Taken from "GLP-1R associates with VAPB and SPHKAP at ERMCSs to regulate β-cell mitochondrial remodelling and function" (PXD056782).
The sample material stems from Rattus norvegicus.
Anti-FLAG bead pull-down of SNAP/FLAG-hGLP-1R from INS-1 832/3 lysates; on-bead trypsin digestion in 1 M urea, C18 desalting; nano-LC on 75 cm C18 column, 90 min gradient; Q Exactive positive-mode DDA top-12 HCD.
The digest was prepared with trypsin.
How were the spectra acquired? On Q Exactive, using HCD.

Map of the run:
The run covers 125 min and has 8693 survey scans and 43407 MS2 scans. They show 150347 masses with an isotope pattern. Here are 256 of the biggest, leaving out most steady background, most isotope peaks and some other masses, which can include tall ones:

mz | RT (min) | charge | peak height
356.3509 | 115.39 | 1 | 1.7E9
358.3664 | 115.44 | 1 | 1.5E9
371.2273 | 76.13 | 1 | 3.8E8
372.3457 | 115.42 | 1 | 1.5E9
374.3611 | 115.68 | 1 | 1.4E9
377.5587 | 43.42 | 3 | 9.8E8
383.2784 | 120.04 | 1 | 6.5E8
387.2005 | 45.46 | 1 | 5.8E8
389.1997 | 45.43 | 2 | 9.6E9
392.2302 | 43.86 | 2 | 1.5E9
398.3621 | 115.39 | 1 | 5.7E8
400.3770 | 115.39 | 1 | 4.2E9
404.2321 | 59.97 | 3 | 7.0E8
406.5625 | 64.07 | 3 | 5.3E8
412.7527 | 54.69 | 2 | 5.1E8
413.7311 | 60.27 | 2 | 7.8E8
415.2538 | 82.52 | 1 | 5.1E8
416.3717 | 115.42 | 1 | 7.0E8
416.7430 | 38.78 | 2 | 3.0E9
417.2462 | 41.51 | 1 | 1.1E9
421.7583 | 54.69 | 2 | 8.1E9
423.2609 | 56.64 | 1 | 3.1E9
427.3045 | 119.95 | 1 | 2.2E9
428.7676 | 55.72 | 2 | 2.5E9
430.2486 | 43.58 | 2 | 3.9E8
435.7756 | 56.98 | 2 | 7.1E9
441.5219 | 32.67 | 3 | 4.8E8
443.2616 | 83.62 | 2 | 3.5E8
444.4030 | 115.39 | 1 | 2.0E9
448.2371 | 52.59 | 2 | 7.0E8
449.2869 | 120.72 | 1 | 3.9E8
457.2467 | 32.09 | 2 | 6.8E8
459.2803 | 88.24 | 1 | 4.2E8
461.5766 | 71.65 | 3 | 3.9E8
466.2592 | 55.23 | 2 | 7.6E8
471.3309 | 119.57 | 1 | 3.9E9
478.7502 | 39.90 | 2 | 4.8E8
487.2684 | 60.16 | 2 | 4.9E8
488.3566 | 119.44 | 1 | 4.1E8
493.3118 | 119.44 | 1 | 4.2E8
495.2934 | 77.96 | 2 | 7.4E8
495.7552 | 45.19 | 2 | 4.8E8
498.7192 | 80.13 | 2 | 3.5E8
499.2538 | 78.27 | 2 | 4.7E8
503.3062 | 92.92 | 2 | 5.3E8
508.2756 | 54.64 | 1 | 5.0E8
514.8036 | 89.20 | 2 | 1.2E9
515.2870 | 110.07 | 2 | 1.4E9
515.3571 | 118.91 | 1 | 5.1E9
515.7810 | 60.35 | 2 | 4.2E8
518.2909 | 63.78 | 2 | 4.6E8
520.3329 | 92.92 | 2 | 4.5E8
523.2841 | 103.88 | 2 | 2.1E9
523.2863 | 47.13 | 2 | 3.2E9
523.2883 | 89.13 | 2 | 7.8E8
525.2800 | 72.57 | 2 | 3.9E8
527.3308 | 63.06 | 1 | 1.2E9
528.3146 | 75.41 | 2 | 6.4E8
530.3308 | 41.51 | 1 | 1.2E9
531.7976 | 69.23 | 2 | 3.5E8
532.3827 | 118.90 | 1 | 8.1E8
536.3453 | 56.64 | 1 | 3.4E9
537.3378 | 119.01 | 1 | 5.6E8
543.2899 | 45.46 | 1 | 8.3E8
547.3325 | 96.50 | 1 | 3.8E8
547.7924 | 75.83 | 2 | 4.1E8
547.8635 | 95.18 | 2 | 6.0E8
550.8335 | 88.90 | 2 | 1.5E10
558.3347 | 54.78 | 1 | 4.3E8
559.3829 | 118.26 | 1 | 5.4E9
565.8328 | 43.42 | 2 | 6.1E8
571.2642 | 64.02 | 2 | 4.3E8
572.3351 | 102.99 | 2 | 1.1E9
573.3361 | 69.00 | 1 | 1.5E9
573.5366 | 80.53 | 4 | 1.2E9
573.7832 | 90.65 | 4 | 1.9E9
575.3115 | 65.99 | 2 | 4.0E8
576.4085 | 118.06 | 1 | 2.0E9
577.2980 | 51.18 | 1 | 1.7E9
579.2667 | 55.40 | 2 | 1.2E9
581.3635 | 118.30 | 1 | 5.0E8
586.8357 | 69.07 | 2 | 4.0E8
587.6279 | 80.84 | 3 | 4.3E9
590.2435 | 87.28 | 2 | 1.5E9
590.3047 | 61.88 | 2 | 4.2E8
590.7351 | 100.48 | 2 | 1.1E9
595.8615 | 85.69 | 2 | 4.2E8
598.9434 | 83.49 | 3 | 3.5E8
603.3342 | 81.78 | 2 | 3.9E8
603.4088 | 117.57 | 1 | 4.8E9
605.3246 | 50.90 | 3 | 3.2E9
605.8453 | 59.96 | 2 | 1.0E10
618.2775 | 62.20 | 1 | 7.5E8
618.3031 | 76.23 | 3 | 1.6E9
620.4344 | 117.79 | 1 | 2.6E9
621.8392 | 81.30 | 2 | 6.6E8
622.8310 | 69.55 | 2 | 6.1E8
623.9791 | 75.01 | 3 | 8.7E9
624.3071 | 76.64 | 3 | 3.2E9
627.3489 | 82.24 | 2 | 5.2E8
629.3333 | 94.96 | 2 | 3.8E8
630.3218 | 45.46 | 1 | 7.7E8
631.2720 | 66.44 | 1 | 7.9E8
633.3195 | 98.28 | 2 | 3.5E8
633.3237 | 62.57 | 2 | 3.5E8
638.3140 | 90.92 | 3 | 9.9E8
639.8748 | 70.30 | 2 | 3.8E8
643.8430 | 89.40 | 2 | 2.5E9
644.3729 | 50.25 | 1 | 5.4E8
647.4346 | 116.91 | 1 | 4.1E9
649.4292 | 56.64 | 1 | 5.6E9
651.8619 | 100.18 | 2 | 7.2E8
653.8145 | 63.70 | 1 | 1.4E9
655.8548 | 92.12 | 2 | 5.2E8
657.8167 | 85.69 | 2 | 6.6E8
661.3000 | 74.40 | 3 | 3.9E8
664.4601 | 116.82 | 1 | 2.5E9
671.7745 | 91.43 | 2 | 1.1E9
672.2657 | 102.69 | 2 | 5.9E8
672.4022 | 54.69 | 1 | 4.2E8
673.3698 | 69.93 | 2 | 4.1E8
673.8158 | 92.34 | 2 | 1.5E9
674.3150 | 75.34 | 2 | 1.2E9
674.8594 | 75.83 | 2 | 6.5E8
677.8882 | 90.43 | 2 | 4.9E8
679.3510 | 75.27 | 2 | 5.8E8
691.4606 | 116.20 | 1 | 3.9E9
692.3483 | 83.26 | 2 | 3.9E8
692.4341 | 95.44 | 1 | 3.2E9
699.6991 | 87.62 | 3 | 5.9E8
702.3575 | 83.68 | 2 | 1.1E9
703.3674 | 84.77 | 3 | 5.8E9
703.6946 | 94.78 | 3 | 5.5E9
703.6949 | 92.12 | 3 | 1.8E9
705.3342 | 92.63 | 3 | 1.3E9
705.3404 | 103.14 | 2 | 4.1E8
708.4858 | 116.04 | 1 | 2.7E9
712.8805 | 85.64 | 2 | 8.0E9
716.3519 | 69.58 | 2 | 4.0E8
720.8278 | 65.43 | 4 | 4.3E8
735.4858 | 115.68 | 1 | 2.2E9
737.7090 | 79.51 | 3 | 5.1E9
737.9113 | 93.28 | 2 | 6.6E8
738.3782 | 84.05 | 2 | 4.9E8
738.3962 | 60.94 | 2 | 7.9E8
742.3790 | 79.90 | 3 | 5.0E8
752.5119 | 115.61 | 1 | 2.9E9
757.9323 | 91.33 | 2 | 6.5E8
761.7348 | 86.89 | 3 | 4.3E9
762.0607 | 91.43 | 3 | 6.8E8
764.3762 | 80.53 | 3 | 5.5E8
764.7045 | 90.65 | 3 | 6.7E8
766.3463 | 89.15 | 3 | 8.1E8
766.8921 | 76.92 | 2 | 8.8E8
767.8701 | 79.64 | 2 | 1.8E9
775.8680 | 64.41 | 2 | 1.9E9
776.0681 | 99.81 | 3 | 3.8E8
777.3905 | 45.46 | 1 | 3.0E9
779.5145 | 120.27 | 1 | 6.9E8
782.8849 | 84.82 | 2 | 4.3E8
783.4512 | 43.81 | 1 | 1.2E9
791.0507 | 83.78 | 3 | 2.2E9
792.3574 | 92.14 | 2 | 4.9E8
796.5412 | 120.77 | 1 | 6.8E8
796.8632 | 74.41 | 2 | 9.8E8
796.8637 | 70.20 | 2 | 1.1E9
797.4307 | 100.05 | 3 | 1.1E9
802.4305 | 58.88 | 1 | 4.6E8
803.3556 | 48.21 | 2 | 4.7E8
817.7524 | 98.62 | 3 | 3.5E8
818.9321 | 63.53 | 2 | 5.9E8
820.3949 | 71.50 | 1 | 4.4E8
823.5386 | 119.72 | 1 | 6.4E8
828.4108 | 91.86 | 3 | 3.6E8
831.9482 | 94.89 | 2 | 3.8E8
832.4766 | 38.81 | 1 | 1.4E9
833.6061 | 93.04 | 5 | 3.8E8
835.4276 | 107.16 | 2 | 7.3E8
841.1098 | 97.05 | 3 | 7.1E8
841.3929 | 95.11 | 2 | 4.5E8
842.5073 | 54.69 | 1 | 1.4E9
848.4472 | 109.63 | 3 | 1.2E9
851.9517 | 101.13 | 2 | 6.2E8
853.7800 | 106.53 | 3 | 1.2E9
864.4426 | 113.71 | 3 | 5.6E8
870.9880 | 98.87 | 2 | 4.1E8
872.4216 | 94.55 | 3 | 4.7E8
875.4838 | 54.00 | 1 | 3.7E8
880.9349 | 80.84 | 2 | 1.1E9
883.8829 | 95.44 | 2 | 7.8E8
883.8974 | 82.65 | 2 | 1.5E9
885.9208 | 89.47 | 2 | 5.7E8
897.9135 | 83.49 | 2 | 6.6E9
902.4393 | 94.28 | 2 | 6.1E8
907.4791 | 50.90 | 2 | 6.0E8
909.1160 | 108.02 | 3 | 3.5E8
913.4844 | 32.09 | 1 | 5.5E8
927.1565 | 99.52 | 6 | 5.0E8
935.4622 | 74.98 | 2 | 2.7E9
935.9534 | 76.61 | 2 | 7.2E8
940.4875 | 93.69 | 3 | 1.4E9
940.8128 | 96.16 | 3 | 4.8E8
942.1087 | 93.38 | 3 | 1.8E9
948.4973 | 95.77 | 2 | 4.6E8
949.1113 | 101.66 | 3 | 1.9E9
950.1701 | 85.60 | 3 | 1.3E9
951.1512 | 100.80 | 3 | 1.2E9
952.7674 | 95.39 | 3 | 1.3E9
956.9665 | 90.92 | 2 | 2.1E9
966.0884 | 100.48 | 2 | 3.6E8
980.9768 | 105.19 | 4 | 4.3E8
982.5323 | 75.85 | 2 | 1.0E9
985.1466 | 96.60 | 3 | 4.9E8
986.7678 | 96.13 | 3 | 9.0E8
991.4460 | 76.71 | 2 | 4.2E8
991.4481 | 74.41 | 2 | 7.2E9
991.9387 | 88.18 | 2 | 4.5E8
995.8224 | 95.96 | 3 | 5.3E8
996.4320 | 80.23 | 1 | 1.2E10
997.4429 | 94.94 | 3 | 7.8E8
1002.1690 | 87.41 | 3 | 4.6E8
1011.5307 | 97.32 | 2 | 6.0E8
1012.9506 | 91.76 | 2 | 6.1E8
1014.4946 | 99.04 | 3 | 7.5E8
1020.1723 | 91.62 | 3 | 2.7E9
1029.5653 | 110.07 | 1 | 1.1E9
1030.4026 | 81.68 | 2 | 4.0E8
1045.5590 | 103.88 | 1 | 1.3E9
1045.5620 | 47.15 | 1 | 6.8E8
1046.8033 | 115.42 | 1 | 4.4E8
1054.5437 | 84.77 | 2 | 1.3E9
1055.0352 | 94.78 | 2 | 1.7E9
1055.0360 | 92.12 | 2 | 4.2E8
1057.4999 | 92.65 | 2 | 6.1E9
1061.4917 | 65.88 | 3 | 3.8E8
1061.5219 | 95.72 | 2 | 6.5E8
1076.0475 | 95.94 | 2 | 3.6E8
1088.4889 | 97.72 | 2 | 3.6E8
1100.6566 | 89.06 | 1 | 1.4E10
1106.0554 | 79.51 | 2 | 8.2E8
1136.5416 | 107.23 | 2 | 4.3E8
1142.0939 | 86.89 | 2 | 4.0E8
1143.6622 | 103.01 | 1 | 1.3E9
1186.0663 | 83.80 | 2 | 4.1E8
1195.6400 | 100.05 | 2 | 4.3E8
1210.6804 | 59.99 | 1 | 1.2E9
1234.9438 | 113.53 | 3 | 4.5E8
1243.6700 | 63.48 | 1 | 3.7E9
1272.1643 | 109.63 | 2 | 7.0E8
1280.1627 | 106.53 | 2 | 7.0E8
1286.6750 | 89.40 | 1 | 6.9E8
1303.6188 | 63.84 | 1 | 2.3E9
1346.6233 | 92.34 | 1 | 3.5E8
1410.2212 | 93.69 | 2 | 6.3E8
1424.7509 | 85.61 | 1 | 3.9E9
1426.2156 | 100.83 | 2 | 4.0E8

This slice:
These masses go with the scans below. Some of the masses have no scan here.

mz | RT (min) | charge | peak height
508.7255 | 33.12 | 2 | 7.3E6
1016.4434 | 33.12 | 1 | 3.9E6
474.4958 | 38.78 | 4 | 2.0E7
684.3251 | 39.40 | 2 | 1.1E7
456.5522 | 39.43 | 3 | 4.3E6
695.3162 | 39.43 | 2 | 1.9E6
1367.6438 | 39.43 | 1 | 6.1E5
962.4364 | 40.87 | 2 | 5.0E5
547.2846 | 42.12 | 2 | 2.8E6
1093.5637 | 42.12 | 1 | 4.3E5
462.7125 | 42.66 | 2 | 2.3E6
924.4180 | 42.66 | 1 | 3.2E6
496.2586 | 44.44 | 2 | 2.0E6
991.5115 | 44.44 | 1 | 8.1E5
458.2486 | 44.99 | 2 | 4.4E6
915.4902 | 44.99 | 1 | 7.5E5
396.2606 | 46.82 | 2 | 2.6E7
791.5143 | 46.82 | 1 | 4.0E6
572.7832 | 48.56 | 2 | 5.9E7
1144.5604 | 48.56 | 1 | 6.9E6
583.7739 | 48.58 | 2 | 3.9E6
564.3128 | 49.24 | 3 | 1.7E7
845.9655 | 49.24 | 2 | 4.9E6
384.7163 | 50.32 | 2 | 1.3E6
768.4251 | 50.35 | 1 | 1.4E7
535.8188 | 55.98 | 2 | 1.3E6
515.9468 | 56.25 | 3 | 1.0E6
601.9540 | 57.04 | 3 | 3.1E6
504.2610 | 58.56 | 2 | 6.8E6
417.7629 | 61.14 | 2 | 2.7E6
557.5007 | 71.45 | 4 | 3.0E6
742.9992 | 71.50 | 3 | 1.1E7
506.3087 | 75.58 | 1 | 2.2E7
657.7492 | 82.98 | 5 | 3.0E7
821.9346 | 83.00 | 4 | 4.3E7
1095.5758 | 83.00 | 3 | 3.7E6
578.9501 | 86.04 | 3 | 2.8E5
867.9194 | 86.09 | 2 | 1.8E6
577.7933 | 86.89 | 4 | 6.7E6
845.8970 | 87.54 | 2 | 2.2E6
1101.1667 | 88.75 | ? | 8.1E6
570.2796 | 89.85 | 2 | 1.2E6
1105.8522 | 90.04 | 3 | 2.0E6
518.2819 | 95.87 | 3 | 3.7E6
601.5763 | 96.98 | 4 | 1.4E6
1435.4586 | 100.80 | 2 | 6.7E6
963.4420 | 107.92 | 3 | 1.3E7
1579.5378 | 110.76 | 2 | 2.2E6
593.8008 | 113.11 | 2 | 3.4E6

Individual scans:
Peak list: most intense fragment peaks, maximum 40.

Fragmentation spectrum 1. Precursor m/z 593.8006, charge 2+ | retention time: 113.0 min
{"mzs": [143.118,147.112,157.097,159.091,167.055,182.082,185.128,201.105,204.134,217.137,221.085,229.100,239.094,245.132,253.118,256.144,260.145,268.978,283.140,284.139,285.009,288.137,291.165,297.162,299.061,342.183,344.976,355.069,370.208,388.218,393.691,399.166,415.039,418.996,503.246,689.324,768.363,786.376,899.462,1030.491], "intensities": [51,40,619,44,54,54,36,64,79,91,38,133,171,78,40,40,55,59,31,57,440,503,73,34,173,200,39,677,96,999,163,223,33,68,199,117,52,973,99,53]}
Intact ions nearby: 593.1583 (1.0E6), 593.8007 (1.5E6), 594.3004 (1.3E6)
Leading candidate: (+43.01)-IMLPWDPSGK
Posterior probability: 0.90
Other candidates: none in contention
Identified fragments: 388.218 = y4 | 786.376 = y7 | 157.097 = b1 | 288.137 = b2 | 399.166 = int(PWD) | 342.183 = int(MLP) | 503.246 = y5 | 393.691 = y7++ | 689.324 = y6 | 899.462 = y8 | 370.208 = y4-H2O | 217.137 = int(ML-CO) | 204.134 = y2 | 245.132 = int(ML) | 291.165 = y3 | 284.139 = int(PW) | 260.145 = a2 | 1030.491 = y9 | 768.363 = y7-H2O | 159.091 = imm(W) | 147.112 = y1 | 256.144 = int(PW-CO)

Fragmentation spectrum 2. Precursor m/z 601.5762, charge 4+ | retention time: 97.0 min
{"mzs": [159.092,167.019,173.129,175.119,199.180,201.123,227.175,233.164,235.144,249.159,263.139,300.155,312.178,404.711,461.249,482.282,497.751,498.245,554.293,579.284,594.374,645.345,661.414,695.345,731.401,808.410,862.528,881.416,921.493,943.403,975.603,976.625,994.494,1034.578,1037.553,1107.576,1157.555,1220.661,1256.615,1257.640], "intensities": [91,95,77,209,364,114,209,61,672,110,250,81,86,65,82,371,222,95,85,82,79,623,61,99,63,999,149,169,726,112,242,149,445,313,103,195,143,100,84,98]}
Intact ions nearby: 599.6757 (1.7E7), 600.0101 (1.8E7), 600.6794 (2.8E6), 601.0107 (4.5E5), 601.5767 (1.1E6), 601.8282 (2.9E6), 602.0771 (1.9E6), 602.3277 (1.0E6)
Leading candidate: VYLAGHNTTLADILLYYGLHR
Posterior probability: 0.90
Other candidates: none in contention
Identified fragments: 808.410 = y6 | 921.493 = y7 | 235.144 = a2 | 645.345 = y5 | 482.282 = y4 | 199.180 = int(IL-CO) | 1034.578 = y8 | 263.139 = b2 | 227.175 = int(IL) | 175.119 = y1 | 1037.553 = b19-H2O++ | 312.178 = y2 | 1256.615 = b12 | 461.249 = y7++ | 300.155 = int(LAD) | 404.711 = y6++

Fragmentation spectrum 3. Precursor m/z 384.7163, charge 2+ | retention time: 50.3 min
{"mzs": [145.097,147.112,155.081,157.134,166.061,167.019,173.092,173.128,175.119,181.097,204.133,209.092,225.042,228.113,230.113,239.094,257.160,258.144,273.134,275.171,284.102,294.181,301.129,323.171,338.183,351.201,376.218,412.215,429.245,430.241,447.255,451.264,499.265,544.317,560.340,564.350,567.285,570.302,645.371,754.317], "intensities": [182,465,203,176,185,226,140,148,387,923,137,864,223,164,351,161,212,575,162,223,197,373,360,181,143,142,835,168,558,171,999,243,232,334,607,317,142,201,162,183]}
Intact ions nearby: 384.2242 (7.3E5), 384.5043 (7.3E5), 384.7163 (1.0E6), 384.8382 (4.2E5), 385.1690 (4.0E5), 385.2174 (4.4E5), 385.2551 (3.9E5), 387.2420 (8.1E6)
Leading candidate: (-17.03)-QPLATQK
Posterior probability: 0.99
Other candidates: none in contention
Identified fragments: 447.255 = y4 | 181.097 = a2 | 209.092 = b2 | 376.218 = y3 | 560.340 = y5 | 258.144 = y2-NH3 | 429.245 = y4-H2O | 147.112 = y1 | 294.181 = a3 | 230.113 = int(TQ) | 275.171 = y2 | 257.160 = y2-H2O | 155.081 = int(AT-H2O) | 145.097 = int(AT-CO) | 173.092 = int(AT)

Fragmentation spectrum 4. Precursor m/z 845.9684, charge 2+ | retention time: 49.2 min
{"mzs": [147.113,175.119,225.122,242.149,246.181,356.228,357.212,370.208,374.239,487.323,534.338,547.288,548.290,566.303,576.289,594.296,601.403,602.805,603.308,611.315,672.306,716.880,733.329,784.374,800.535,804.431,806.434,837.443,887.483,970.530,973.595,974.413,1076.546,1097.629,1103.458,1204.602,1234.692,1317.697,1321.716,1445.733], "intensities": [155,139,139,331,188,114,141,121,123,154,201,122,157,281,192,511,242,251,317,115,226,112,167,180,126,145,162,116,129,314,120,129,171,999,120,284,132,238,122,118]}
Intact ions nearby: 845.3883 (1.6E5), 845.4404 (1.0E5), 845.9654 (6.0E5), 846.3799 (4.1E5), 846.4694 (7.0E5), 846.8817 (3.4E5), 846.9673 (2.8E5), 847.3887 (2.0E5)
Leading candidate: LQQSHPLSANQIQVK
Posterior probability: 0.99
Other candidates: none in contention
Identified fragments: 1097.629 = y10 | 594.296 = b5 | 242.149 = b2 | 603.308 = b11++ 13C | 1204.602 = b11 | 566.303 = a5 | 602.805 = b11++ | 1317.697 = b12 | 576.289 = b5-H2O | 246.181 = y2 | 1076.546 = b10 | 147.113 = y1 | 487.323 = y4 | 804.431 = b7 | 357.212 = y3-NH3 | 225.122 = b2-NH3 | 1234.692 = y11 | 887.483 = y8 | 374.239 = y3 | 1321.716 = y12 | 370.208 = b3 | 1445.733 = b13 | 837.443 = precursor-NH3++ | 611.315 = int(PLSANQ) | 356.228 = y3-H2O | 716.880 = y13-NH3++

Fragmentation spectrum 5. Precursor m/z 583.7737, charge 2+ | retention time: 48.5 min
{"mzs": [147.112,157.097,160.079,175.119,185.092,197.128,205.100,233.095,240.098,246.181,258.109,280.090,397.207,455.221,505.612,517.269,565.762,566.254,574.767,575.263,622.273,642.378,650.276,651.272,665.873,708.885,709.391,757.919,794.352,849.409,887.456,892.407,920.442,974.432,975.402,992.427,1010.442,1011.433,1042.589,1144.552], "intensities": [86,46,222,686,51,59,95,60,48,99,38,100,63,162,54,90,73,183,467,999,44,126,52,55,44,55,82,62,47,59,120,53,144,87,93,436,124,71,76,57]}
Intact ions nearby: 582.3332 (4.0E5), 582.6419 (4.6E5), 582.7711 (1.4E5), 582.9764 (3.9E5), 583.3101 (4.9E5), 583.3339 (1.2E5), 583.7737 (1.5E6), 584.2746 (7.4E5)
Leading candidate: no confident match

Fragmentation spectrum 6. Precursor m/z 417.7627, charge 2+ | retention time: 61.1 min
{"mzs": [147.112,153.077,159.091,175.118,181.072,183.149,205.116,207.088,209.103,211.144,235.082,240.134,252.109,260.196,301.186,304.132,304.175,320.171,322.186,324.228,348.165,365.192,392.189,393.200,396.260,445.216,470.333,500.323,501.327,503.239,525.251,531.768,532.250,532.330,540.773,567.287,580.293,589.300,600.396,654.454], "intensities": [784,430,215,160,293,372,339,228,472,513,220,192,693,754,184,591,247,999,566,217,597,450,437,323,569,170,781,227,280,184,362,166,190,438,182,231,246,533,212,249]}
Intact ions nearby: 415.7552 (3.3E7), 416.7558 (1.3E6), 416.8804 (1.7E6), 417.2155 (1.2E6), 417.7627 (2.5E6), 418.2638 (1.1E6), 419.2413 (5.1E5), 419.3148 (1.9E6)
Leading candidate: (+43.01)-HAIPIIK
Posterior probability: 0.85
Other candidates: none in contention
Identified fragments: 147.112 = y1 | 470.333 = y4 | 260.196 = y2 | 252.109 = b2 | 365.192 = b3 | 153.077 = a1 | 181.072 = b1 | 654.454 = y6 | 324.228 = int(IPI)

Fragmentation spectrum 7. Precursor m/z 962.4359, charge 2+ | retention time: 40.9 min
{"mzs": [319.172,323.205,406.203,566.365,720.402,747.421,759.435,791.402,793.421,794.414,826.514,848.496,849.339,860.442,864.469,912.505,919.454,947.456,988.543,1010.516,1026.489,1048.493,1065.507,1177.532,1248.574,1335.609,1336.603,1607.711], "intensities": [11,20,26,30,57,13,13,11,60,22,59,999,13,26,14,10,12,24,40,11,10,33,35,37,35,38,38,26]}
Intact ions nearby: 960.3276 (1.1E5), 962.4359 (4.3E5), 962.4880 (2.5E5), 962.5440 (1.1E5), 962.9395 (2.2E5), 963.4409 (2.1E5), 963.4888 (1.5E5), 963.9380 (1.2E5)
Leading candidate: GSTAGSQSAEEQNSALSGSR
Posterior probability: 0.90
Other candidates: none in contention
Identified fragments: 1336.603 = y13 13C | 1335.609 = y13 | 1177.532 = y11 | 1248.574 = y12 | 1048.493 = y10 | 406.203 = y4 | 1607.711 = y16 | 919.454 = y9 | 791.402 = y8 | 319.172 = y3

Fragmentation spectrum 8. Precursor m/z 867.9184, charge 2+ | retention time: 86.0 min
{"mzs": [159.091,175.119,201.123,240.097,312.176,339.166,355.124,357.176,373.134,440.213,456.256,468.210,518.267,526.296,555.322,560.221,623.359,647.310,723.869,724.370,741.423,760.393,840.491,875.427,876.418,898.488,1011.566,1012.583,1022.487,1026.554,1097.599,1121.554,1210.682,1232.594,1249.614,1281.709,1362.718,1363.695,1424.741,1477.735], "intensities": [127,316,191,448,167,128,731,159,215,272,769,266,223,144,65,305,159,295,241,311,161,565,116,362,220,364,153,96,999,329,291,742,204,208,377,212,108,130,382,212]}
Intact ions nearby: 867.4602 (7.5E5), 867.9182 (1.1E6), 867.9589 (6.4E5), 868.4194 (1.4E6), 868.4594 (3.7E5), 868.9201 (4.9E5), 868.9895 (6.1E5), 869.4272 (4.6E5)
Leading candidate: EQDLQVFDLETQNR
Posterior probability: 0.99
Other candidates: none in contention
Identified fragments: 1022.487 = y8 | 1121.554 = y9 | 355.124 = b3-H2O | 760.393 = y6 | 240.097 = b2-H2O | 1249.614 = y10 | 875.427 = y7 | 175.119 = y1 | 647.310 = y5 | 468.210 = b4-H2O | 518.267 = y4 | 373.134 = b3 | 1477.735 = y12 | 1232.594 = y10-NH3 | 357.176 = int(QDL)

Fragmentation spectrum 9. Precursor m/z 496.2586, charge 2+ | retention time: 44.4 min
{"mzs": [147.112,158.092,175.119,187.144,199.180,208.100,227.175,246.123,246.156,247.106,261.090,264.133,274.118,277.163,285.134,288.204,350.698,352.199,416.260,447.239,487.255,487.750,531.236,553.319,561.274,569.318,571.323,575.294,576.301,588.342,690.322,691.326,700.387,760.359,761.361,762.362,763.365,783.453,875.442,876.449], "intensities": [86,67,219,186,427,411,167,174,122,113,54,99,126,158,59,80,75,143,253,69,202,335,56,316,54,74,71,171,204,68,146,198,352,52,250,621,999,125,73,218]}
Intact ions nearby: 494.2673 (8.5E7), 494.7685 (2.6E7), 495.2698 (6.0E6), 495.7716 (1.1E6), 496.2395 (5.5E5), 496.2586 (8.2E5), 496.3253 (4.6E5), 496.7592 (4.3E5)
Leading candidate: QYFHQLR
Posterior probability: 0.99
Other candidates: none in contention
Identified fragments: 700.387 = y5 | 553.319 = y4 | 416.260 = y3 | 175.119 = y1 | 487.255 = precursor-H2O++ | 277.163 = y4++ | 274.118 = b2-H2O | 264.133 = a2 | 288.204 = y2 | 350.698 = y5++ | 158.092 = y1-NH3

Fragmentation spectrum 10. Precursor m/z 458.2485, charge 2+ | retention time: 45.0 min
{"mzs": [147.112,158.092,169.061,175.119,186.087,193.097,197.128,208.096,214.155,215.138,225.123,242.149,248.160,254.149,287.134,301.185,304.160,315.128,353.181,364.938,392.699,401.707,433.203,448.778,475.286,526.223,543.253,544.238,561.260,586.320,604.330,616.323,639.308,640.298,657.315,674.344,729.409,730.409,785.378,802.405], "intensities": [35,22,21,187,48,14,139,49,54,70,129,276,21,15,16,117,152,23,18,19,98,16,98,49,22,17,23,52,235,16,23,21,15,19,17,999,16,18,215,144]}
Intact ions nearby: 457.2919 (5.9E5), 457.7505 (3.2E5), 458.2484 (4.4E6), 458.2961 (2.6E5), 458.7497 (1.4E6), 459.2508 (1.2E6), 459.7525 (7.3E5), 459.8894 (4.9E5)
Leading candidate: LQLQEER
Posterior probability: 0.98
Other candidates: none in contention
Identified fragments: 674.344 = y5 | 242.149 = b2 | 561.260 = y4 | 785.378 = y6-NH3 | 175.119 = y1 | 304.160 = y2 | 802.405 = y6 | 225.123 = b2-NH3 | 433.203 = y3 | 392.699 = y6-H2O++ | 214.155 = a2 | 544.238 = y4-NH3 | 543.253 = y4-H2O | 158.092 = y1-NH3 | 657.315 = y5-NH3 | 401.707 = y6++ | 287.134 = y2-NH3

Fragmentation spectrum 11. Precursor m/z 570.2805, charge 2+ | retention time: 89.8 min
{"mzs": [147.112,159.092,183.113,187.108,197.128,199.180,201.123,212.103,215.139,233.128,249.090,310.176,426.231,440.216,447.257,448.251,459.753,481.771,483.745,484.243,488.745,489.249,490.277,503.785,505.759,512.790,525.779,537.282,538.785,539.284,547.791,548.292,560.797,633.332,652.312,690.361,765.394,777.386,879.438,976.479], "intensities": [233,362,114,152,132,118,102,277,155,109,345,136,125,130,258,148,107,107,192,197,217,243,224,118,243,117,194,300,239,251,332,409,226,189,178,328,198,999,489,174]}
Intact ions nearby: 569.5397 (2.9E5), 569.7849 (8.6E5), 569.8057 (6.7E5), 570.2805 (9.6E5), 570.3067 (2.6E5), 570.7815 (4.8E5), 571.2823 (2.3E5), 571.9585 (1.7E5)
Leading candidate: YPNLDFGWK
Posterior probability: 0.99
Other candidates: none in contention
Identified fragments: 879.438 = y7 | 159.092 = imm(W) | 537.282 = y4 | 489.249 = y8++ 13C | 147.112 = y1 | 488.745 = y8++ | 765.394 = y6 | 652.312 = y5 | 976.479 = y8 | 440.216 = y7++ | 233.128 = a2

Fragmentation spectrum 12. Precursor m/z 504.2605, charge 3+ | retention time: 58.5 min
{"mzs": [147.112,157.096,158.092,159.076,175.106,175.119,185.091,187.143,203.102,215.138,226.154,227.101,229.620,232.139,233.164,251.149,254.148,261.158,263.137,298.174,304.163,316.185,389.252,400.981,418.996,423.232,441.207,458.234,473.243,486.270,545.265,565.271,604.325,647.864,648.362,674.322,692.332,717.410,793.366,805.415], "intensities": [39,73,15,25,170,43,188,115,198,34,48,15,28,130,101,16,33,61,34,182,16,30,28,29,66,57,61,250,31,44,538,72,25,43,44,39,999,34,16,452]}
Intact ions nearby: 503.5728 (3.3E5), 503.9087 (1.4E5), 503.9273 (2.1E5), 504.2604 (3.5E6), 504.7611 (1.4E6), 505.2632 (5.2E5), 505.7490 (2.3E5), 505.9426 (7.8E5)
Leading candidate: HLEQGPMIEQLSK as its M+1 isotope
Posterior probability: 0.40
Other candidates: none in contention
Identified fragments: 565.271 = b5 | 147.112 = y1 | 717.410 = y6 | 604.325 = y5 | 251.149 = b2 | 793.366 = b7

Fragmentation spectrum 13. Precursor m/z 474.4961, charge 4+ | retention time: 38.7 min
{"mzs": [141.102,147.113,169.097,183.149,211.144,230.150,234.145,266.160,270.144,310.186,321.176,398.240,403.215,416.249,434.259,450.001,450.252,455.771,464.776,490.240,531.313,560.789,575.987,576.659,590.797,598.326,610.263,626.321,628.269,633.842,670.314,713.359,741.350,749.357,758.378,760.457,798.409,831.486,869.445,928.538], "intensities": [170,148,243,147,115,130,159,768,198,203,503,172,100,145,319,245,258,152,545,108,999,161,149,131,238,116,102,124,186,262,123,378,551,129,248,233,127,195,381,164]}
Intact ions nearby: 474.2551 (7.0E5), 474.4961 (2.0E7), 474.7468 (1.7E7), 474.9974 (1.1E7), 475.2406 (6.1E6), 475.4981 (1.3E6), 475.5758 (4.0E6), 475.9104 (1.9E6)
Leading candidate: ADSRES(+79.97)LKPATKPLSSK
Posterior probability: 0.55
Other candidates: ADS(+79.97)RESLKPATKPLSSK (confidence 0.35)
Identified fragments for the leading candidate: 531.313 = y5 | 266.160 = y5++ | 741.350 = b7-H3PO4 | 464.776 = y9++ | 321.176 = y3 | 869.445 = b8-H3PO4 | 434.259 = y4 | 633.842 = b12-H3PO4++ | 450.252 = precursor-H3PO4++++ 13C | 450.001 = precursor-H3PO4++++ | 169.097 = int(PA) | 760.457 = y7 | 310.186 = y9+++ | 270.144 = int(PAT) | 831.486 = y8 | 628.269 = b6-H3PO4 | 398.240 = int(KPAT) | 141.102 = int(PA-CO) | 928.538 = y9 | 234.145 = y2 | 455.771 = y9-H2O++ | 147.113 = y1 | 183.149 = int(PL-CO) | 416.249 = y8++ | 230.150 = int(TK) | 211.144 = int(PL) | 610.263 = b11-NH3++

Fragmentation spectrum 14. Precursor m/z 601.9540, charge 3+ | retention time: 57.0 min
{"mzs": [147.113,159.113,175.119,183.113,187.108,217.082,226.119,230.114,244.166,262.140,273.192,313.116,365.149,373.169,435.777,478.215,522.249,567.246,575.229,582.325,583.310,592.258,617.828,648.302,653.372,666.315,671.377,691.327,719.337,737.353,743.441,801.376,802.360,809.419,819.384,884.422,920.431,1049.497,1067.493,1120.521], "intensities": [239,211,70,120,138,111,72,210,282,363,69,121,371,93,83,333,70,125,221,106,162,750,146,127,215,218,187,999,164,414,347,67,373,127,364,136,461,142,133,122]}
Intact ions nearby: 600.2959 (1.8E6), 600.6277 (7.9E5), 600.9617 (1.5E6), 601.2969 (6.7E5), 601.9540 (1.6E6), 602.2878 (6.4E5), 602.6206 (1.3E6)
Leading candidate: KTC(+31.99)TTVAFTQVNSEDK
Posterior probability: 0.85
Other candidates: none in contention
Identified fragments: 691.327 = y6 | 592.258 = y5 | 920.431 = y8 | 737.353 = b7 | 802.360 = y7-NH3 | 365.149 = b3 | 819.384 = y7 | 262.140 = y2 | 478.215 = y4 | 147.113 = y1 | 575.229 = y5-NH3 | 666.315 = b6 | 230.114 = int(TQ) | 719.337 = b7-H2O | 1049.497 = y9-H2O | 884.422 = b8 | 1067.493 = y9 | 648.302 = b6-H2O | 567.246 = b5 | 1120.521 = y10-H2O | 217.082 = int(SE) | 373.169 = y3-H2O | 801.376 = y7-H2O

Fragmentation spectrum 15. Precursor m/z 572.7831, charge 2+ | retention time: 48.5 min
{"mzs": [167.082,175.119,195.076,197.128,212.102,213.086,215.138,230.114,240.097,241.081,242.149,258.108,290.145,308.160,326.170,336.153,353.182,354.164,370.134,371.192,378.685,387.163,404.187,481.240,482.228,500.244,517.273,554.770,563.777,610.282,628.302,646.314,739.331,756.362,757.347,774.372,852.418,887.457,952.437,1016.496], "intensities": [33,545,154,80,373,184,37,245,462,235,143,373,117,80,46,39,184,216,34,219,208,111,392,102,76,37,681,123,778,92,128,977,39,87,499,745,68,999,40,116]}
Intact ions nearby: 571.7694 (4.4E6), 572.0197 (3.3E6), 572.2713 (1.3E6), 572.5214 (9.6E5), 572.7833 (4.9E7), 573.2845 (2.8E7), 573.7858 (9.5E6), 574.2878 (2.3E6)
Leading candidate: QELQELNDR
Posterior probability: 0.99
Other candidates: none in contention
Identified fragments: 887.457 = y7 | 646.314 = y5 | 563.777 = precursor-H2O++ | 774.372 = y6 | 517.273 = y4 | 175.119 = y1 | 757.347 = y6-NH3 | 240.097 = b2-H2O | 404.187 = y3 | 258.108 = b2 | 230.114 = a2 | 241.081 = b2-NH3 | 371.192 = b3 | 354.164 = b3-NH3 | 378.685 = y6-H2O++ | 353.182 = b3-H2O | 242.149 = int(LQ) | 290.145 = y2 | 1016.496 = y8 | 387.163 = y3-NH3 | 481.240 = b4-H2O | 610.282 = b5-H2O | 756.362 = y6-H2O | 482.228 = b4-NH3 | 952.437 = b8-H2O | 500.244 = y4-NH3

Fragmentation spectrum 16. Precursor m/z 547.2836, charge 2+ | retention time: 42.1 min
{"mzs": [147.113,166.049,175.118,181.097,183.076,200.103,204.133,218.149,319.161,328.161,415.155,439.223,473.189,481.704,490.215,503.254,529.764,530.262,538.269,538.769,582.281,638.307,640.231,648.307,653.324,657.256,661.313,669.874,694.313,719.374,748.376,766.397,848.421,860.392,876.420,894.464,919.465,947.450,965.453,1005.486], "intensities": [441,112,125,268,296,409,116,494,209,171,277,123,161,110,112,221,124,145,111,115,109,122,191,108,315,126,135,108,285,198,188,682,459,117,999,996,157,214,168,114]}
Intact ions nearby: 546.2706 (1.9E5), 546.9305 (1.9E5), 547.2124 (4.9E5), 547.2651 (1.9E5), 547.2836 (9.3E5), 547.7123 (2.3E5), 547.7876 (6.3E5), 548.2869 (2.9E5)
Leading candidate: AQQLANVEAK with a sodium ion in place of a proton (+21.982 Da) (unlocalised)
Posterior probability: 0.90
Other candidates: none in contention
Identified fragments: 876.420 = b8 | 894.464 = y8 | 766.397 = y7 | 218.149 = y2 | 848.421 = a8 | 147.113 = y1 | 200.103 = b2 | 653.324 = y6 | 183.076 = b2-NH3 | 503.254 = y9-NH3++ | 947.450 = b9 | 328.161 = b3 | 919.465 = a9 | 439.223 = y8-NH3++ | 538.769 = precursor-NH3++ | 1005.486 = y9-NH3 | 582.281 = y5

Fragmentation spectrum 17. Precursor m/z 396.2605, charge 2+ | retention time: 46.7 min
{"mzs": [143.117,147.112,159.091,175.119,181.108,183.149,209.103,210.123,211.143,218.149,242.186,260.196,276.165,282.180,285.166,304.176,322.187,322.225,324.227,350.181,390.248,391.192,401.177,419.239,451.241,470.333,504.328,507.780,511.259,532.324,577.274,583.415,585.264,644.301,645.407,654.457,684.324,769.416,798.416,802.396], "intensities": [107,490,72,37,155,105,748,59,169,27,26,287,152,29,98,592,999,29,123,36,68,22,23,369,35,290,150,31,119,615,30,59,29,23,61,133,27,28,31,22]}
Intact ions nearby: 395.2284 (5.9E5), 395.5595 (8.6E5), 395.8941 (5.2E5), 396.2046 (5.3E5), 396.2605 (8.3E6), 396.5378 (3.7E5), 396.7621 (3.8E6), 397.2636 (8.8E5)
Against scan 6, the neutral mass is about 43.00 Da lighter. Recurring here: scan 6's y1, y2, y4 and y6. Moved by the same mass: scan 6's b2 to 209.103, b3 to 322.187.
Leading candidate: HAIPIIK
Posterior probability: 0.99
Other candidates: none in contention
Identified fragments: 322.187 = b3 | 209.103 = b2 | 532.324 = b5 | 304.176 = b3-H2O | 147.112 = y1 | 419.239 = b4 | 470.333 = y4 | 260.196 = y2 | 211.143 = int(IP) | 181.108 = a2 | 504.328 = a5 | 654.457 = y6 | 324.227 = int(IPI) | 183.149 = int(IP-CO) | 645.407 = b6 | 210.123 = b4++ | 583.415 = y5 | 282.180 = int(AIP) | 242.186 = y2-H2O

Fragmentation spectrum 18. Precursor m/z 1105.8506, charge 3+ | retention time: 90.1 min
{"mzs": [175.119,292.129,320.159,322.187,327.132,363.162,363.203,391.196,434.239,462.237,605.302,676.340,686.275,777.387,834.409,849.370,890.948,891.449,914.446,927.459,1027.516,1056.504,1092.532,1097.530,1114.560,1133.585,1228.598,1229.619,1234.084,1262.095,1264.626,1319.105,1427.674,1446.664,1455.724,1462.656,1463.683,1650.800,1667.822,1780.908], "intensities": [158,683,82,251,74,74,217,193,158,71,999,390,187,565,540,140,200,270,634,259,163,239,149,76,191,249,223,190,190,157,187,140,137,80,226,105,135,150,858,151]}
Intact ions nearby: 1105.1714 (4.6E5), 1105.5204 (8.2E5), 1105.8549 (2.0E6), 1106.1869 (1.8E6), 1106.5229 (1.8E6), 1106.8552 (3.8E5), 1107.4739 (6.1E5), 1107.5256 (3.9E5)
Leading candidate: AGYVASENGPWATDDIPDNLNSIHTAPGEFR as its M+1 isotope
Posterior probability: 0.99
Other candidates: none in contention
Identified fragments: 605.302 = y5 | 1667.822 = y15 | 292.129 = b3 | 914.446 = y8 | 777.387 = y7 | 834.409 = y15++ | 676.340 = y6 | 891.449 = y16++ 13C | 322.187 = y2 | 1056.504 = y19++ | 1455.724 = y13 | 1228.598 = y11 | 363.203 = a4 | 890.948 = y16++ | 391.196 = b4 | 1114.560 = y10 | 686.275 = int(PWATDD) | 1027.516 = y9 | 175.119 = y1 | 434.239 = a5 | 1262.095 = y23++ | 1780.908 = y16 | 1650.800 = y15-NH3 | 849.370 = b9 | 1319.105 = y24++ | 1462.656 = y27++ | 320.159 = int(GYV) | 1097.530 = y10-NH3 | 327.132 = int(PDN) | 462.237 = b5

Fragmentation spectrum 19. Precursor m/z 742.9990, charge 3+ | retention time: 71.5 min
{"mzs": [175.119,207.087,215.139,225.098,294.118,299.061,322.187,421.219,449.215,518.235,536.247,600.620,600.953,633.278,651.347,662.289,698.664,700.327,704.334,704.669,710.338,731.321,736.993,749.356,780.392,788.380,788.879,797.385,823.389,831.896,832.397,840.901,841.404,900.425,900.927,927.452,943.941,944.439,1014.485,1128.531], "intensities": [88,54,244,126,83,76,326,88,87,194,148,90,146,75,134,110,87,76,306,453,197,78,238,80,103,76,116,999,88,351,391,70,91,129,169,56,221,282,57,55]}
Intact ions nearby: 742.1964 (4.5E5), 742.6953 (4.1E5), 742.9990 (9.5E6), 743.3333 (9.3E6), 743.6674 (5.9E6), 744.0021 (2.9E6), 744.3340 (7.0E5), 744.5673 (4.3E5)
Leading candidate: ELSHS(+79.97)PPRDNSFESLEFR
Posterior probability: 0.98
Other candidates: none in contention
Identified fragments: 797.385 = y13++ | 832.397 = y14-H3PO4++ 13C | 831.896 = y14-H3PO4++ | 322.187 = y2 | 944.439 = y16-H3PO4++ 13C | 215.139 = a2 | 736.993 = precursor-H2O+++ | 943.941 = y16-H3PO4++ | 710.338 = precursor-H3PO4+++ | 900.927 = y15-H3PO4++ 13C | 536.247 = b5-H3PO4 | 651.347 = y5 | 900.425 = y15-H3PO4++ | 225.098 = int(SH) | 788.879 = y13-NH3++ | 662.289 = y16+++ | 780.392 = y6 | 175.119 = y1 | 449.215 = b4-H2O | 700.327 = y11++ | 788.380 = y13-H2O++ | 633.278 = y15+++ | 1014.485 = y8 | 927.452 = y7 | 1128.531 = y9 | 207.087 = int(SH-H2O)

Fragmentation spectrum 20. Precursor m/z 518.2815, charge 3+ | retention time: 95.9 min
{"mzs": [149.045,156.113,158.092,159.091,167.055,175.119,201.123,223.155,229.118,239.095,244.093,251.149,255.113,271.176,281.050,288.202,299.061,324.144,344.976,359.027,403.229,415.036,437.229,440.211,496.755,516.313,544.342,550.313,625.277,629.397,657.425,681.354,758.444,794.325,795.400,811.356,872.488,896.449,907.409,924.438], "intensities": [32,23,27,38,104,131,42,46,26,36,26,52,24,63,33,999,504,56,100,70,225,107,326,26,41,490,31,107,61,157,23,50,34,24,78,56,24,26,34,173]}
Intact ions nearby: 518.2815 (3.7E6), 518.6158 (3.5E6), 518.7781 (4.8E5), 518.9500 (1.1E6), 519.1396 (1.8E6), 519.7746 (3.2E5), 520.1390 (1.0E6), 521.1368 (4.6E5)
Leading candidate: LWHIMNEILDLR
Posterior probability: 0.99
Other candidates: none in contention
Identified fragments: 288.202 = y2 | 516.313 = y4 | 437.229 = b3 | 403.229 = y3 | 924.438 = b7 | 629.397 = y5 | 175.119 = y1 | 550.313 = b4 | 795.400 = b6 | 271.176 = y2-NH3 | 324.144 = int(WH) | 251.149 = int(HI) | 681.354 = b5 | 223.155 = int(HI-CO) | 201.123 = int(LD-CO) | 159.091 = imm(W) | 907.409 = b7-NH3 | 758.444 = y6 | 158.092 = y1-NH3 | 896.449 = a7 | 229.118 = int(LD) | 244.093 = int(NE) | 872.488 = y7

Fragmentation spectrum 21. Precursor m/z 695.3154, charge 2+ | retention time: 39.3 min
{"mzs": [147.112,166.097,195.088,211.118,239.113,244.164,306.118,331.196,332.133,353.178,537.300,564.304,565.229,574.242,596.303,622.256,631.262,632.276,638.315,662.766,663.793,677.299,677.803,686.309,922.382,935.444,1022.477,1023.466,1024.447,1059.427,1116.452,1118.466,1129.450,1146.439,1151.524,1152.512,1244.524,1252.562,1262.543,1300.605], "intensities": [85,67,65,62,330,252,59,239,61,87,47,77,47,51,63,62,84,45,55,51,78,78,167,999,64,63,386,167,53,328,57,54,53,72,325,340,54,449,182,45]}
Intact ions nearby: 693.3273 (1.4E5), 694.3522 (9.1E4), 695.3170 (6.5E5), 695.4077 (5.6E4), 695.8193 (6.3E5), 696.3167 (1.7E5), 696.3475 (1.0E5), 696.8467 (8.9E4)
Leading candidate: HTESGPAELDSPK, carrying a sodium ion in place of a proton (+21.982 Da) at an undetermined site
Posterior probability: 0.90
Other candidates: none in contention
Identified fragments: 686.309 = precursor-H2O++ | 1252.562 = y12 | 1022.477 = y10 | 239.113 = b2 | 1059.427 = b10 | 1151.524 = y11 | 244.164 = y2 | 331.196 = y3 | 147.112 = y1 | 935.444 = y9 | 622.256 = b12++ | 211.118 = a2

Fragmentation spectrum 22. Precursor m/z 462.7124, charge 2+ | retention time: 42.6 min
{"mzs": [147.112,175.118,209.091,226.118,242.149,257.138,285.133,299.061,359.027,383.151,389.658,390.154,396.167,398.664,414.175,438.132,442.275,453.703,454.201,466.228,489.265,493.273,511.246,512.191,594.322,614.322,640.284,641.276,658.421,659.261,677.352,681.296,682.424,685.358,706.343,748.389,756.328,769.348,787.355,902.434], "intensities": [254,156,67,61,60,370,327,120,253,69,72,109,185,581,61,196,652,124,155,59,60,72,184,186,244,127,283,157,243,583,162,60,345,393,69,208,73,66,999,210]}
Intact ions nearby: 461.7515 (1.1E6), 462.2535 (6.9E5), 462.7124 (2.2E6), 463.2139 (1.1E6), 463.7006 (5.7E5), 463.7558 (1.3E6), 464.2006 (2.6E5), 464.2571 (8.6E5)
Leading candidate: HFELGGDK + a sodium ion in place of a proton (+21.982 Da) (site open)
Posterior probability: 0.90
Other candidates: none in contention
Identified fragments: 787.355 = y7 | 257.138 = a2 | 285.133 = b2 | 640.284 = y6 | 147.112 = y1 | 454.201 = precursor-NH3++ | 453.703 = precursor-H2O++ | 389.658 = b7++ | 769.348 = y7-H2O | 489.265 = y5

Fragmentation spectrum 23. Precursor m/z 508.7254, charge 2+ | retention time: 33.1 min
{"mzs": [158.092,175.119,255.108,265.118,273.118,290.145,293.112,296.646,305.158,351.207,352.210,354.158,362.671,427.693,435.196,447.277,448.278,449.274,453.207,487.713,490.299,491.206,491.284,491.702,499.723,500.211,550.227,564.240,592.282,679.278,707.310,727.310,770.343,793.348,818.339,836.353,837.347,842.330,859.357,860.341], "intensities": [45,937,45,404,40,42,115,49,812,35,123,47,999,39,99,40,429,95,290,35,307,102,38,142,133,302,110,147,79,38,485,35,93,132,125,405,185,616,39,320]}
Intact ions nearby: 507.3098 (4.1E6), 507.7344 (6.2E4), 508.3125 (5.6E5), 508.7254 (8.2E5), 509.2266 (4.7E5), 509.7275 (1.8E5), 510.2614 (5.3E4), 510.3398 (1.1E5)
Leading candidate: YEDRYDR
Posterior probability: 0.95
Other candidates: none in contention
Identified fragments: 362.671 = y5++ | 175.119 = y1 | 305.158 = y4++ | 842.330 = b6 | 707.310 = y5-NH3 | 836.353 = y6-NH3 | 265.118 = a2 | 500.211 = precursor-NH3++ | 453.207 = y3 | 564.240 = b4 | 499.723 = precursor-H2O++ | 293.112 = b2 | 550.227 = int(DRYD) | 435.196 = y3-H2O | 592.282 = y4-NH3 | 296.646 = y4-NH3++ | 354.158 = y5-NH3++ | 158.092 = y1-NH3 | 290.145 = y2 | 273.118 = y2-NH3 | 727.310 = b5

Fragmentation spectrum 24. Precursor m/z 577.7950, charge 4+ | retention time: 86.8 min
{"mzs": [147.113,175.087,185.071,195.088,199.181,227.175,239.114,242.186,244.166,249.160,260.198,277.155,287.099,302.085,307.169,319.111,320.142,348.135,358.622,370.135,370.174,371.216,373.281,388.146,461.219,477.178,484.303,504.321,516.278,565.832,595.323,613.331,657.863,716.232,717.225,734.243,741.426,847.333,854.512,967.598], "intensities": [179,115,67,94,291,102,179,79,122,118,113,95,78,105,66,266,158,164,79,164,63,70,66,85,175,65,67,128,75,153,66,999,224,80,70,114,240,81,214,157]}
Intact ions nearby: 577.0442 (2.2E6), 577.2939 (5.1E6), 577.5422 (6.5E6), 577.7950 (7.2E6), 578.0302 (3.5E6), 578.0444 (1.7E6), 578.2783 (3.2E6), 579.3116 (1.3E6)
Leading candidate: ASQDVSTTVAWYQQKPGQSPK as its M+2 isotope
Posterior probability: 0.90
Other candidates: none in contention
Identified fragments: 613.331 = y6 | 741.426 = y7 | 147.113 = y1 | 244.166 = y2 | 516.278 = y5 | 371.216 = y7++ | 307.169 = y6++ | 595.323 = y6-H2O | 370.174 = int(PGQS)

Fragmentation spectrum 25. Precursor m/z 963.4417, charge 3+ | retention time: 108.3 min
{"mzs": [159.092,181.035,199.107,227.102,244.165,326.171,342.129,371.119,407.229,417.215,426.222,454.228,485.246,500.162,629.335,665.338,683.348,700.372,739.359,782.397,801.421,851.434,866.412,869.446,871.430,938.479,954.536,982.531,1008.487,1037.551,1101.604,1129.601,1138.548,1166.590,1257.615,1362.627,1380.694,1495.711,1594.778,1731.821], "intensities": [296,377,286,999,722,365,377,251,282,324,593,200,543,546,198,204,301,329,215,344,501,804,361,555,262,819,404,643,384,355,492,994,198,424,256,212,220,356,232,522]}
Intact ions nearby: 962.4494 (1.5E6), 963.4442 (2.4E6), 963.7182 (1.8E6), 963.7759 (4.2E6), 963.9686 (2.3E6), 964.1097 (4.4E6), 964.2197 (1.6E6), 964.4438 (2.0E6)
Leading candidate: (+43.01)-DDPEVQFSWFVDDVEVHTAQTQPR
Posterior probability: 0.85
Other candidates: none in contention
Identified fragments: 938.479 = y8 | 500.162 = b4 | 801.421 = y7 | 1166.590 = y10 | 342.129 = int(DPE) | 326.171 = int(PEV) | 1495.711 = y13 | 1037.551 = y9 | 700.372 = y6 | 683.348 = y6-NH3 | 159.092 = imm(W) | 871.430 = y15++ | 371.119 = b3 | 1594.778 = y14 | 1380.694 = y12 | 739.359 = y13-H2O++ | 454.228 = int(PEVQ) | 629.335 = y5

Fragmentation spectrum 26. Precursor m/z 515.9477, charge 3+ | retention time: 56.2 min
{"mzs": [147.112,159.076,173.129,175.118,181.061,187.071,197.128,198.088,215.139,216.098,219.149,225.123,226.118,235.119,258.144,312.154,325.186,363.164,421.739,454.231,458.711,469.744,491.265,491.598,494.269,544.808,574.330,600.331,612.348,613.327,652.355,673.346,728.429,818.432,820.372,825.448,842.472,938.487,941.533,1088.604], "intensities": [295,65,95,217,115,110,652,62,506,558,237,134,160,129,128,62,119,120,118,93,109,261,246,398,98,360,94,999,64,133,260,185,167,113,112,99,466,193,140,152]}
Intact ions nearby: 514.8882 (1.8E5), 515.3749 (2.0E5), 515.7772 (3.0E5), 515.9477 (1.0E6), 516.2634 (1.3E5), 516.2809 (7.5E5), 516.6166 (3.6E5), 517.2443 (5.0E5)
Leading candidate: EISQFVNKPNLEK
Posterior probability: 0.99
Other candidates: none in contention
Identified fragments: 600.331 = y5 | 216.098 = int(SQ) | 215.139 = a2 | 842.472 = y7 | 544.808 = y9++ | 147.112 = y1 | 652.355 = y11++ | 728.429 = y6 | 1088.604 = y9 | 941.533 = y8 | 225.123 = b2-H2O | 258.144 = y2-H2O | 363.164 = int(SQF) | 325.186 = int(PNL) | 421.739 = y7++ | 825.448 = y7-NH3 | 454.231 = int(PNLE) | 198.088 = int(SQ-H2O) | 312.154 = b3-H2O

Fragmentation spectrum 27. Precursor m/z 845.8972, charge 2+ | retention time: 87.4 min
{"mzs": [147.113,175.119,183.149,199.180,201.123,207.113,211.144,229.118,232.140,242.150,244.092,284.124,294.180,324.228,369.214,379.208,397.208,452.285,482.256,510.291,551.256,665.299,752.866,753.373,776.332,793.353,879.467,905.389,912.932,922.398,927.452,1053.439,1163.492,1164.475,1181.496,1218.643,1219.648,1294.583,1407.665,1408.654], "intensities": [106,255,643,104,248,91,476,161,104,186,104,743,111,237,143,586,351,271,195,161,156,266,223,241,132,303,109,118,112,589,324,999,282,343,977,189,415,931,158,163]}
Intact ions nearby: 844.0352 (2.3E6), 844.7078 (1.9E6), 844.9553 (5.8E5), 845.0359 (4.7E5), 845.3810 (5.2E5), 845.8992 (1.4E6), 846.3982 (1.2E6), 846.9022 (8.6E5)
Leading candidate: DAPILQMEQNGDFGR
Posterior probability: 0.99
Other candidates: none in contention
Identified fragments: 1053.439 = y9 | 1181.496 = y10 | 1294.583 = y11 | 284.124 = b3 | 183.149 = int(PI-CO) | 922.398 = y8 | 379.208 = y3 | 211.144 = int(PI) | 397.208 = b4 | 1164.475 = y10-NH3 | 793.353 = y7 | 1163.492 = y10-H2O | 452.285 = int(PILQ) | 665.299 = y6 | 175.119 = y1 | 753.373 = y13++ 13C | 324.228 = int(PIL) | 752.866 = y13++ | 242.150 = int(LQ) | 510.291 = b5 | 1407.665 = y12 | 551.256 = y5 | 369.214 = a4 | 776.332 = y7-NH3 | 232.140 = y2

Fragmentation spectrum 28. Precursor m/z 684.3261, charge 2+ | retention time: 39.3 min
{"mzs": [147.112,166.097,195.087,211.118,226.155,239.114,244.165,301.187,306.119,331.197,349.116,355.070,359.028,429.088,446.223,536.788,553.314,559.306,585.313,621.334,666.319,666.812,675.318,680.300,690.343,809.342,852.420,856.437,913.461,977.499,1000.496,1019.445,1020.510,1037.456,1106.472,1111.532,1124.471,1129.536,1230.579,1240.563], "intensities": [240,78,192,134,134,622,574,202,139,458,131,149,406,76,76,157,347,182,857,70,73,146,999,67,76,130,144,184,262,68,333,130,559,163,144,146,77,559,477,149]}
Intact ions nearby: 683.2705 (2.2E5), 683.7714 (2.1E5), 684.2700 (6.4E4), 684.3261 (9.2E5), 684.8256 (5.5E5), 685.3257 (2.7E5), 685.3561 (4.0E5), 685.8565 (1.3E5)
Compared with scan 21, the neutral mass is about 21.98 Da lighter. Shared peaks include scan 21's b2, y1, y2 and y3. Moved by the same mass: scan 21's b10 to 1037.456, y9 to 913.461, y10 to 1000.496, y11 to 1129.536, y12 to 1230.579.
Leading candidate: HTESGPAELDSPK
Posterior probability: 0.99
Other candidates: none in contention
Identified fragments: 675.318 = precursor-H2O++ | 239.114 = b2 | 244.165 = y2 | 1129.536 = y11 | 1230.579 = y12 | 331.197 = y3 | 1000.496 = y10 | 913.461 = y9 | 147.112 = y1 | 856.437 = y8 | 559.306 = y5 | 1037.456 = b10 | 1111.532 = y11-H2O | 1106.472 = b11-H2O | 211.118 = a2 | 226.155 = y2-H2O | 809.342 = b8 | 1019.445 = b10-H2O | 1124.471 = b11 | 446.223 = y4 | 680.300 = b7

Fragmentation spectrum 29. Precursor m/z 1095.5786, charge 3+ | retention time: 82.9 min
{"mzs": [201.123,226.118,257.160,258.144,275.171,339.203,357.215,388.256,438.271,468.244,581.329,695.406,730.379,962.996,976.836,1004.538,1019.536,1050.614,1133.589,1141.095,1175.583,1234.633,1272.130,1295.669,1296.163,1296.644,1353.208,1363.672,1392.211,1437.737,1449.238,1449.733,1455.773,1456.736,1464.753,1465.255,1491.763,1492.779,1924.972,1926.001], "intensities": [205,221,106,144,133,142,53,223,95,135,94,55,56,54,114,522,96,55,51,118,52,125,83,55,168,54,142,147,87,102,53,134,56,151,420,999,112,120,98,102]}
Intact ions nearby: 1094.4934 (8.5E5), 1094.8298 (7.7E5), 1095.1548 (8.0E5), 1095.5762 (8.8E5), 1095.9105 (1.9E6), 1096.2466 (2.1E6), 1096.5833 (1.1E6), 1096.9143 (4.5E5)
Leading candidate: DIKPQLELIEDEEKLKETEPGEAYVIQK
Posterior probability: 0.90
Other candidates: none in contention
Identified fragments: 1465.255 = y25++ 13C | 1004.538 = y9 | 1464.753 = y25++ | 388.256 = y3 | 226.118 = int(PQ) | 201.123 = a2 | 1363.672 = y12 | 258.144 = y2-NH3 | 339.203 = b3-H2O | 468.244 = int(PQLE) | 1449.733 = b25++ 13C | 275.171 = y2 | 1234.633 = y11 | 1141.095 = b19++ | 976.836 = y25+++ | 1491.763 = y13 | 257.160 = y2-H2O | 1019.536 = y26+++ | 581.329 = b10-H2O++ | 1455.773 = y25-H2O++ | 1050.614 = b9 | 695.406 = b6 | 1295.669 = y22++ | 1449.238 = b25++ | 357.215 = b3 | 1133.589 = y10

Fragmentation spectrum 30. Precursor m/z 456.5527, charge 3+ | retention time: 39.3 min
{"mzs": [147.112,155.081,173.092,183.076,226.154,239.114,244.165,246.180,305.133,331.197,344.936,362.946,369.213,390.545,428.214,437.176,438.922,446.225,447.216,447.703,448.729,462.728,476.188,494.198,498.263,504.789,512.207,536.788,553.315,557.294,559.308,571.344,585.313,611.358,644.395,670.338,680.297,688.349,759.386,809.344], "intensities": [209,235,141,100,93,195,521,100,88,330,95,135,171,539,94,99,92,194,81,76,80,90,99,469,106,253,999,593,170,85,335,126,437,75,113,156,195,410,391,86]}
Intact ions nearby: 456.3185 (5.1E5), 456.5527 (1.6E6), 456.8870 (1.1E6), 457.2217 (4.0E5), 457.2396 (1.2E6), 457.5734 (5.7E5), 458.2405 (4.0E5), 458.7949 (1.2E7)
The same neutral mass as scan 28, at another charge and at about the same time. Recurring here: scan 28's b2, b7, b8, y1, y2, y3, y4 and y5.
Leading candidate: HTESGPAELDSPK
Posterior probability: 0.99
Other candidates: none in contention
Identified fragments: 512.207 = b5 | 244.165 = y2 | 494.198 = b5-H2O | 688.349 = y6 | 759.386 = y7 | 559.308 = y5 | 331.197 = y3 | 155.081 = int(GP) | 147.112 = y1 | 680.297 = b7 | 239.114 = b2 | 446.225 = y4 | 670.338 = y6-H2O | 437.176 = b4-H2O | 428.214 = y4-H2O | 226.154 = y2-H2O | 305.133 = b6++ | 809.344 = b8

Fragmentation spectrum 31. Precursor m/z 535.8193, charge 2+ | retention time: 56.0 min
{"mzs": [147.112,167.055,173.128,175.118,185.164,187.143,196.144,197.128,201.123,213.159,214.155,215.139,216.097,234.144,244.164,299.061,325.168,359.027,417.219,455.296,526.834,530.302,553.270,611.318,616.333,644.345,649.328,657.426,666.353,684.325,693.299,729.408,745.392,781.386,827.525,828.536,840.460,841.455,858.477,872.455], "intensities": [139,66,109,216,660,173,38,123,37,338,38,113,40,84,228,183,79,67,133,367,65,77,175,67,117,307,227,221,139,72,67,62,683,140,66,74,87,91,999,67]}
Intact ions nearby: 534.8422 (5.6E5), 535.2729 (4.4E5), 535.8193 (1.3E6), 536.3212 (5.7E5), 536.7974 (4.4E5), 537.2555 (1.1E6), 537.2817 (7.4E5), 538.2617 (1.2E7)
Leading candidate: VILTNIQNR
Posterior probability: 0.99
Other candidates: none in contention
Identified fragments: 858.477 = y7 | 745.392 = y6 | 185.164 = a2 | 213.159 = b2 | 644.345 = y5 | 175.118 = y1 | 187.143 = int(LT-CO) | 417.219 = y3 | 197.128 = int(LT-H2O) | 215.139 = int(LT) | 841.455 = y7-NH3 | 840.460 = y7-H2O | 530.302 = y4 | 216.097 = int(TN)

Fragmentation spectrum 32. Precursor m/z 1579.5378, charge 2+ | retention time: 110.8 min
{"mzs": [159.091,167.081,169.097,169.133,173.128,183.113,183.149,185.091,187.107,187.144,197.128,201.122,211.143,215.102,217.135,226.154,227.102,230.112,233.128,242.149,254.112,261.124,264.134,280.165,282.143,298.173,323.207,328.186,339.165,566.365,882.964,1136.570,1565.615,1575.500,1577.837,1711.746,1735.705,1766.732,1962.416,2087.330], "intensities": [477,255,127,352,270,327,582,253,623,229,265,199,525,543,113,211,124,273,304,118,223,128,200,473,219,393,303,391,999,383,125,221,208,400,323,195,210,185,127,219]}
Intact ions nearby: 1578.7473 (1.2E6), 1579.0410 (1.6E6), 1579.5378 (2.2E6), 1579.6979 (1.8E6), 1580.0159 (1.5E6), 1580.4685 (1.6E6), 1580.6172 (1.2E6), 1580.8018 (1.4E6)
Leading candidate: unassigned

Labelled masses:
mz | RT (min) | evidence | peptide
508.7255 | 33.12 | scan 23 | YEDRYDR
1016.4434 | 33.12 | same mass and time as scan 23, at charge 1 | YEDRYDR
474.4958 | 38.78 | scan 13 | ADSRES(+79.97)LKPATKPLSSK (site uncertain)
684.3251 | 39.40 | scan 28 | HTESGPAELDSPK
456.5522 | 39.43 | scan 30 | HTESGPAELDSPK
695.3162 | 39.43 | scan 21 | HTESGPAELDSPK and a sodium ion in place of a proton (+21.982 Da), position not fixed by the fragments
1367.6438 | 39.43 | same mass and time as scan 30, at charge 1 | HTESGPAELDSPK
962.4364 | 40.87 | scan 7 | GSTAGSQSAEEQNSALSGSR
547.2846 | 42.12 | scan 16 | AQQLANVEAK + a sodium ion in place of a proton (+21.982 Da) (site open)
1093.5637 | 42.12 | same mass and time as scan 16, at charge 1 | AQQLANVEAK + a sodium ion in place of a proton (+21.982 Da) (site open)
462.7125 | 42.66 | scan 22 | HFELGGDK plus a sodium ion in place of a proton (+21.982 Da), site not determined
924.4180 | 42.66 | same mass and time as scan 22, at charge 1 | HFELGGDK plus a sodium ion in place of a proton (+21.982 Da), site not determined
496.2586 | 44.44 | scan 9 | QYFHQLR
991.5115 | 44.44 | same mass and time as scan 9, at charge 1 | QYFHQLR
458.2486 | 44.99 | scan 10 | LQLQEER
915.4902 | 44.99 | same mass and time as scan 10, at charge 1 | LQLQEER
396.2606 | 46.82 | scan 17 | HAIPIIK
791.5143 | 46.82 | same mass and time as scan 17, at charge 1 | HAIPIIK
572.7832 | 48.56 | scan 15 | QELQELNDR
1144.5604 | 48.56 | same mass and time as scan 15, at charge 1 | QELQELNDR
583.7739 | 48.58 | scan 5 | unlabelled
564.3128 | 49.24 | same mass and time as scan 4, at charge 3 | LQQSHPLSANQIQVK
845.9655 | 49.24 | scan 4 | LQQSHPLSANQIQVK
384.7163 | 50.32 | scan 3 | (-17.03)-QPLATQK
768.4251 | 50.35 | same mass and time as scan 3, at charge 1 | (-17.03)-QPLATQK
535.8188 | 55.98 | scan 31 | VILTNIQNR
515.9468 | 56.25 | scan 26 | EISQFVNKPNLEK
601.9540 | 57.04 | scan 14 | KTC(+31.99)TTVAFTQVNSEDK
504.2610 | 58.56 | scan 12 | HLEQGPMIEQLSK as its M+1 isotope (only a guess)
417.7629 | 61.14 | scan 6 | (+43.01)-HAIPIIK
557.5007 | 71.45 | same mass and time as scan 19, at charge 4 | ELSHS(+79.97)PPRDNSFESLEFR
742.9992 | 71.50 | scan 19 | ELSHS(+79.97)PPRDNSFESLEFR
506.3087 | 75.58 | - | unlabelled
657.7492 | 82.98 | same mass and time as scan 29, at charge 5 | DIKPQLELIEDEEKLKETEPGEAYVIQK
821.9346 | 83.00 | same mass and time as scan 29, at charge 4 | DIKPQLELIEDEEKLKETEPGEAYVIQK
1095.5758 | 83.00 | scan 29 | DIKPQLELIEDEEKLKETEPGEAYVIQK
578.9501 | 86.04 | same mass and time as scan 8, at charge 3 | EQDLQVFDLETQNR
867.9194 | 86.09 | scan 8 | EQDLQVFDLETQNR
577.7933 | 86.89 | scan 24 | ASQDVSTTVAWYQQKPGQSPK as its M+2 isotope
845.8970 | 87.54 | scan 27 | DAPILQMEQNGDFGR
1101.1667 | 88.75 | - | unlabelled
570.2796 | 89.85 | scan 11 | YPNLDFGWK
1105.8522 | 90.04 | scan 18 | AGYVASENGPWATDDIPDNLNSIHTAPGEFR as its M+1 isotope
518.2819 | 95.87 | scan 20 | LWHIMNEILDLR
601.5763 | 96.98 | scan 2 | VYLAGHNTTLADILLYYGLHR
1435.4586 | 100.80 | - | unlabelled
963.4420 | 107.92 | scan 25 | (+43.01)-DDPEVQFSWFVDDVEVHTAQTQPR
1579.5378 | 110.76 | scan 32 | unlabelled
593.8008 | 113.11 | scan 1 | (+43.01)-IMLPWDPSGK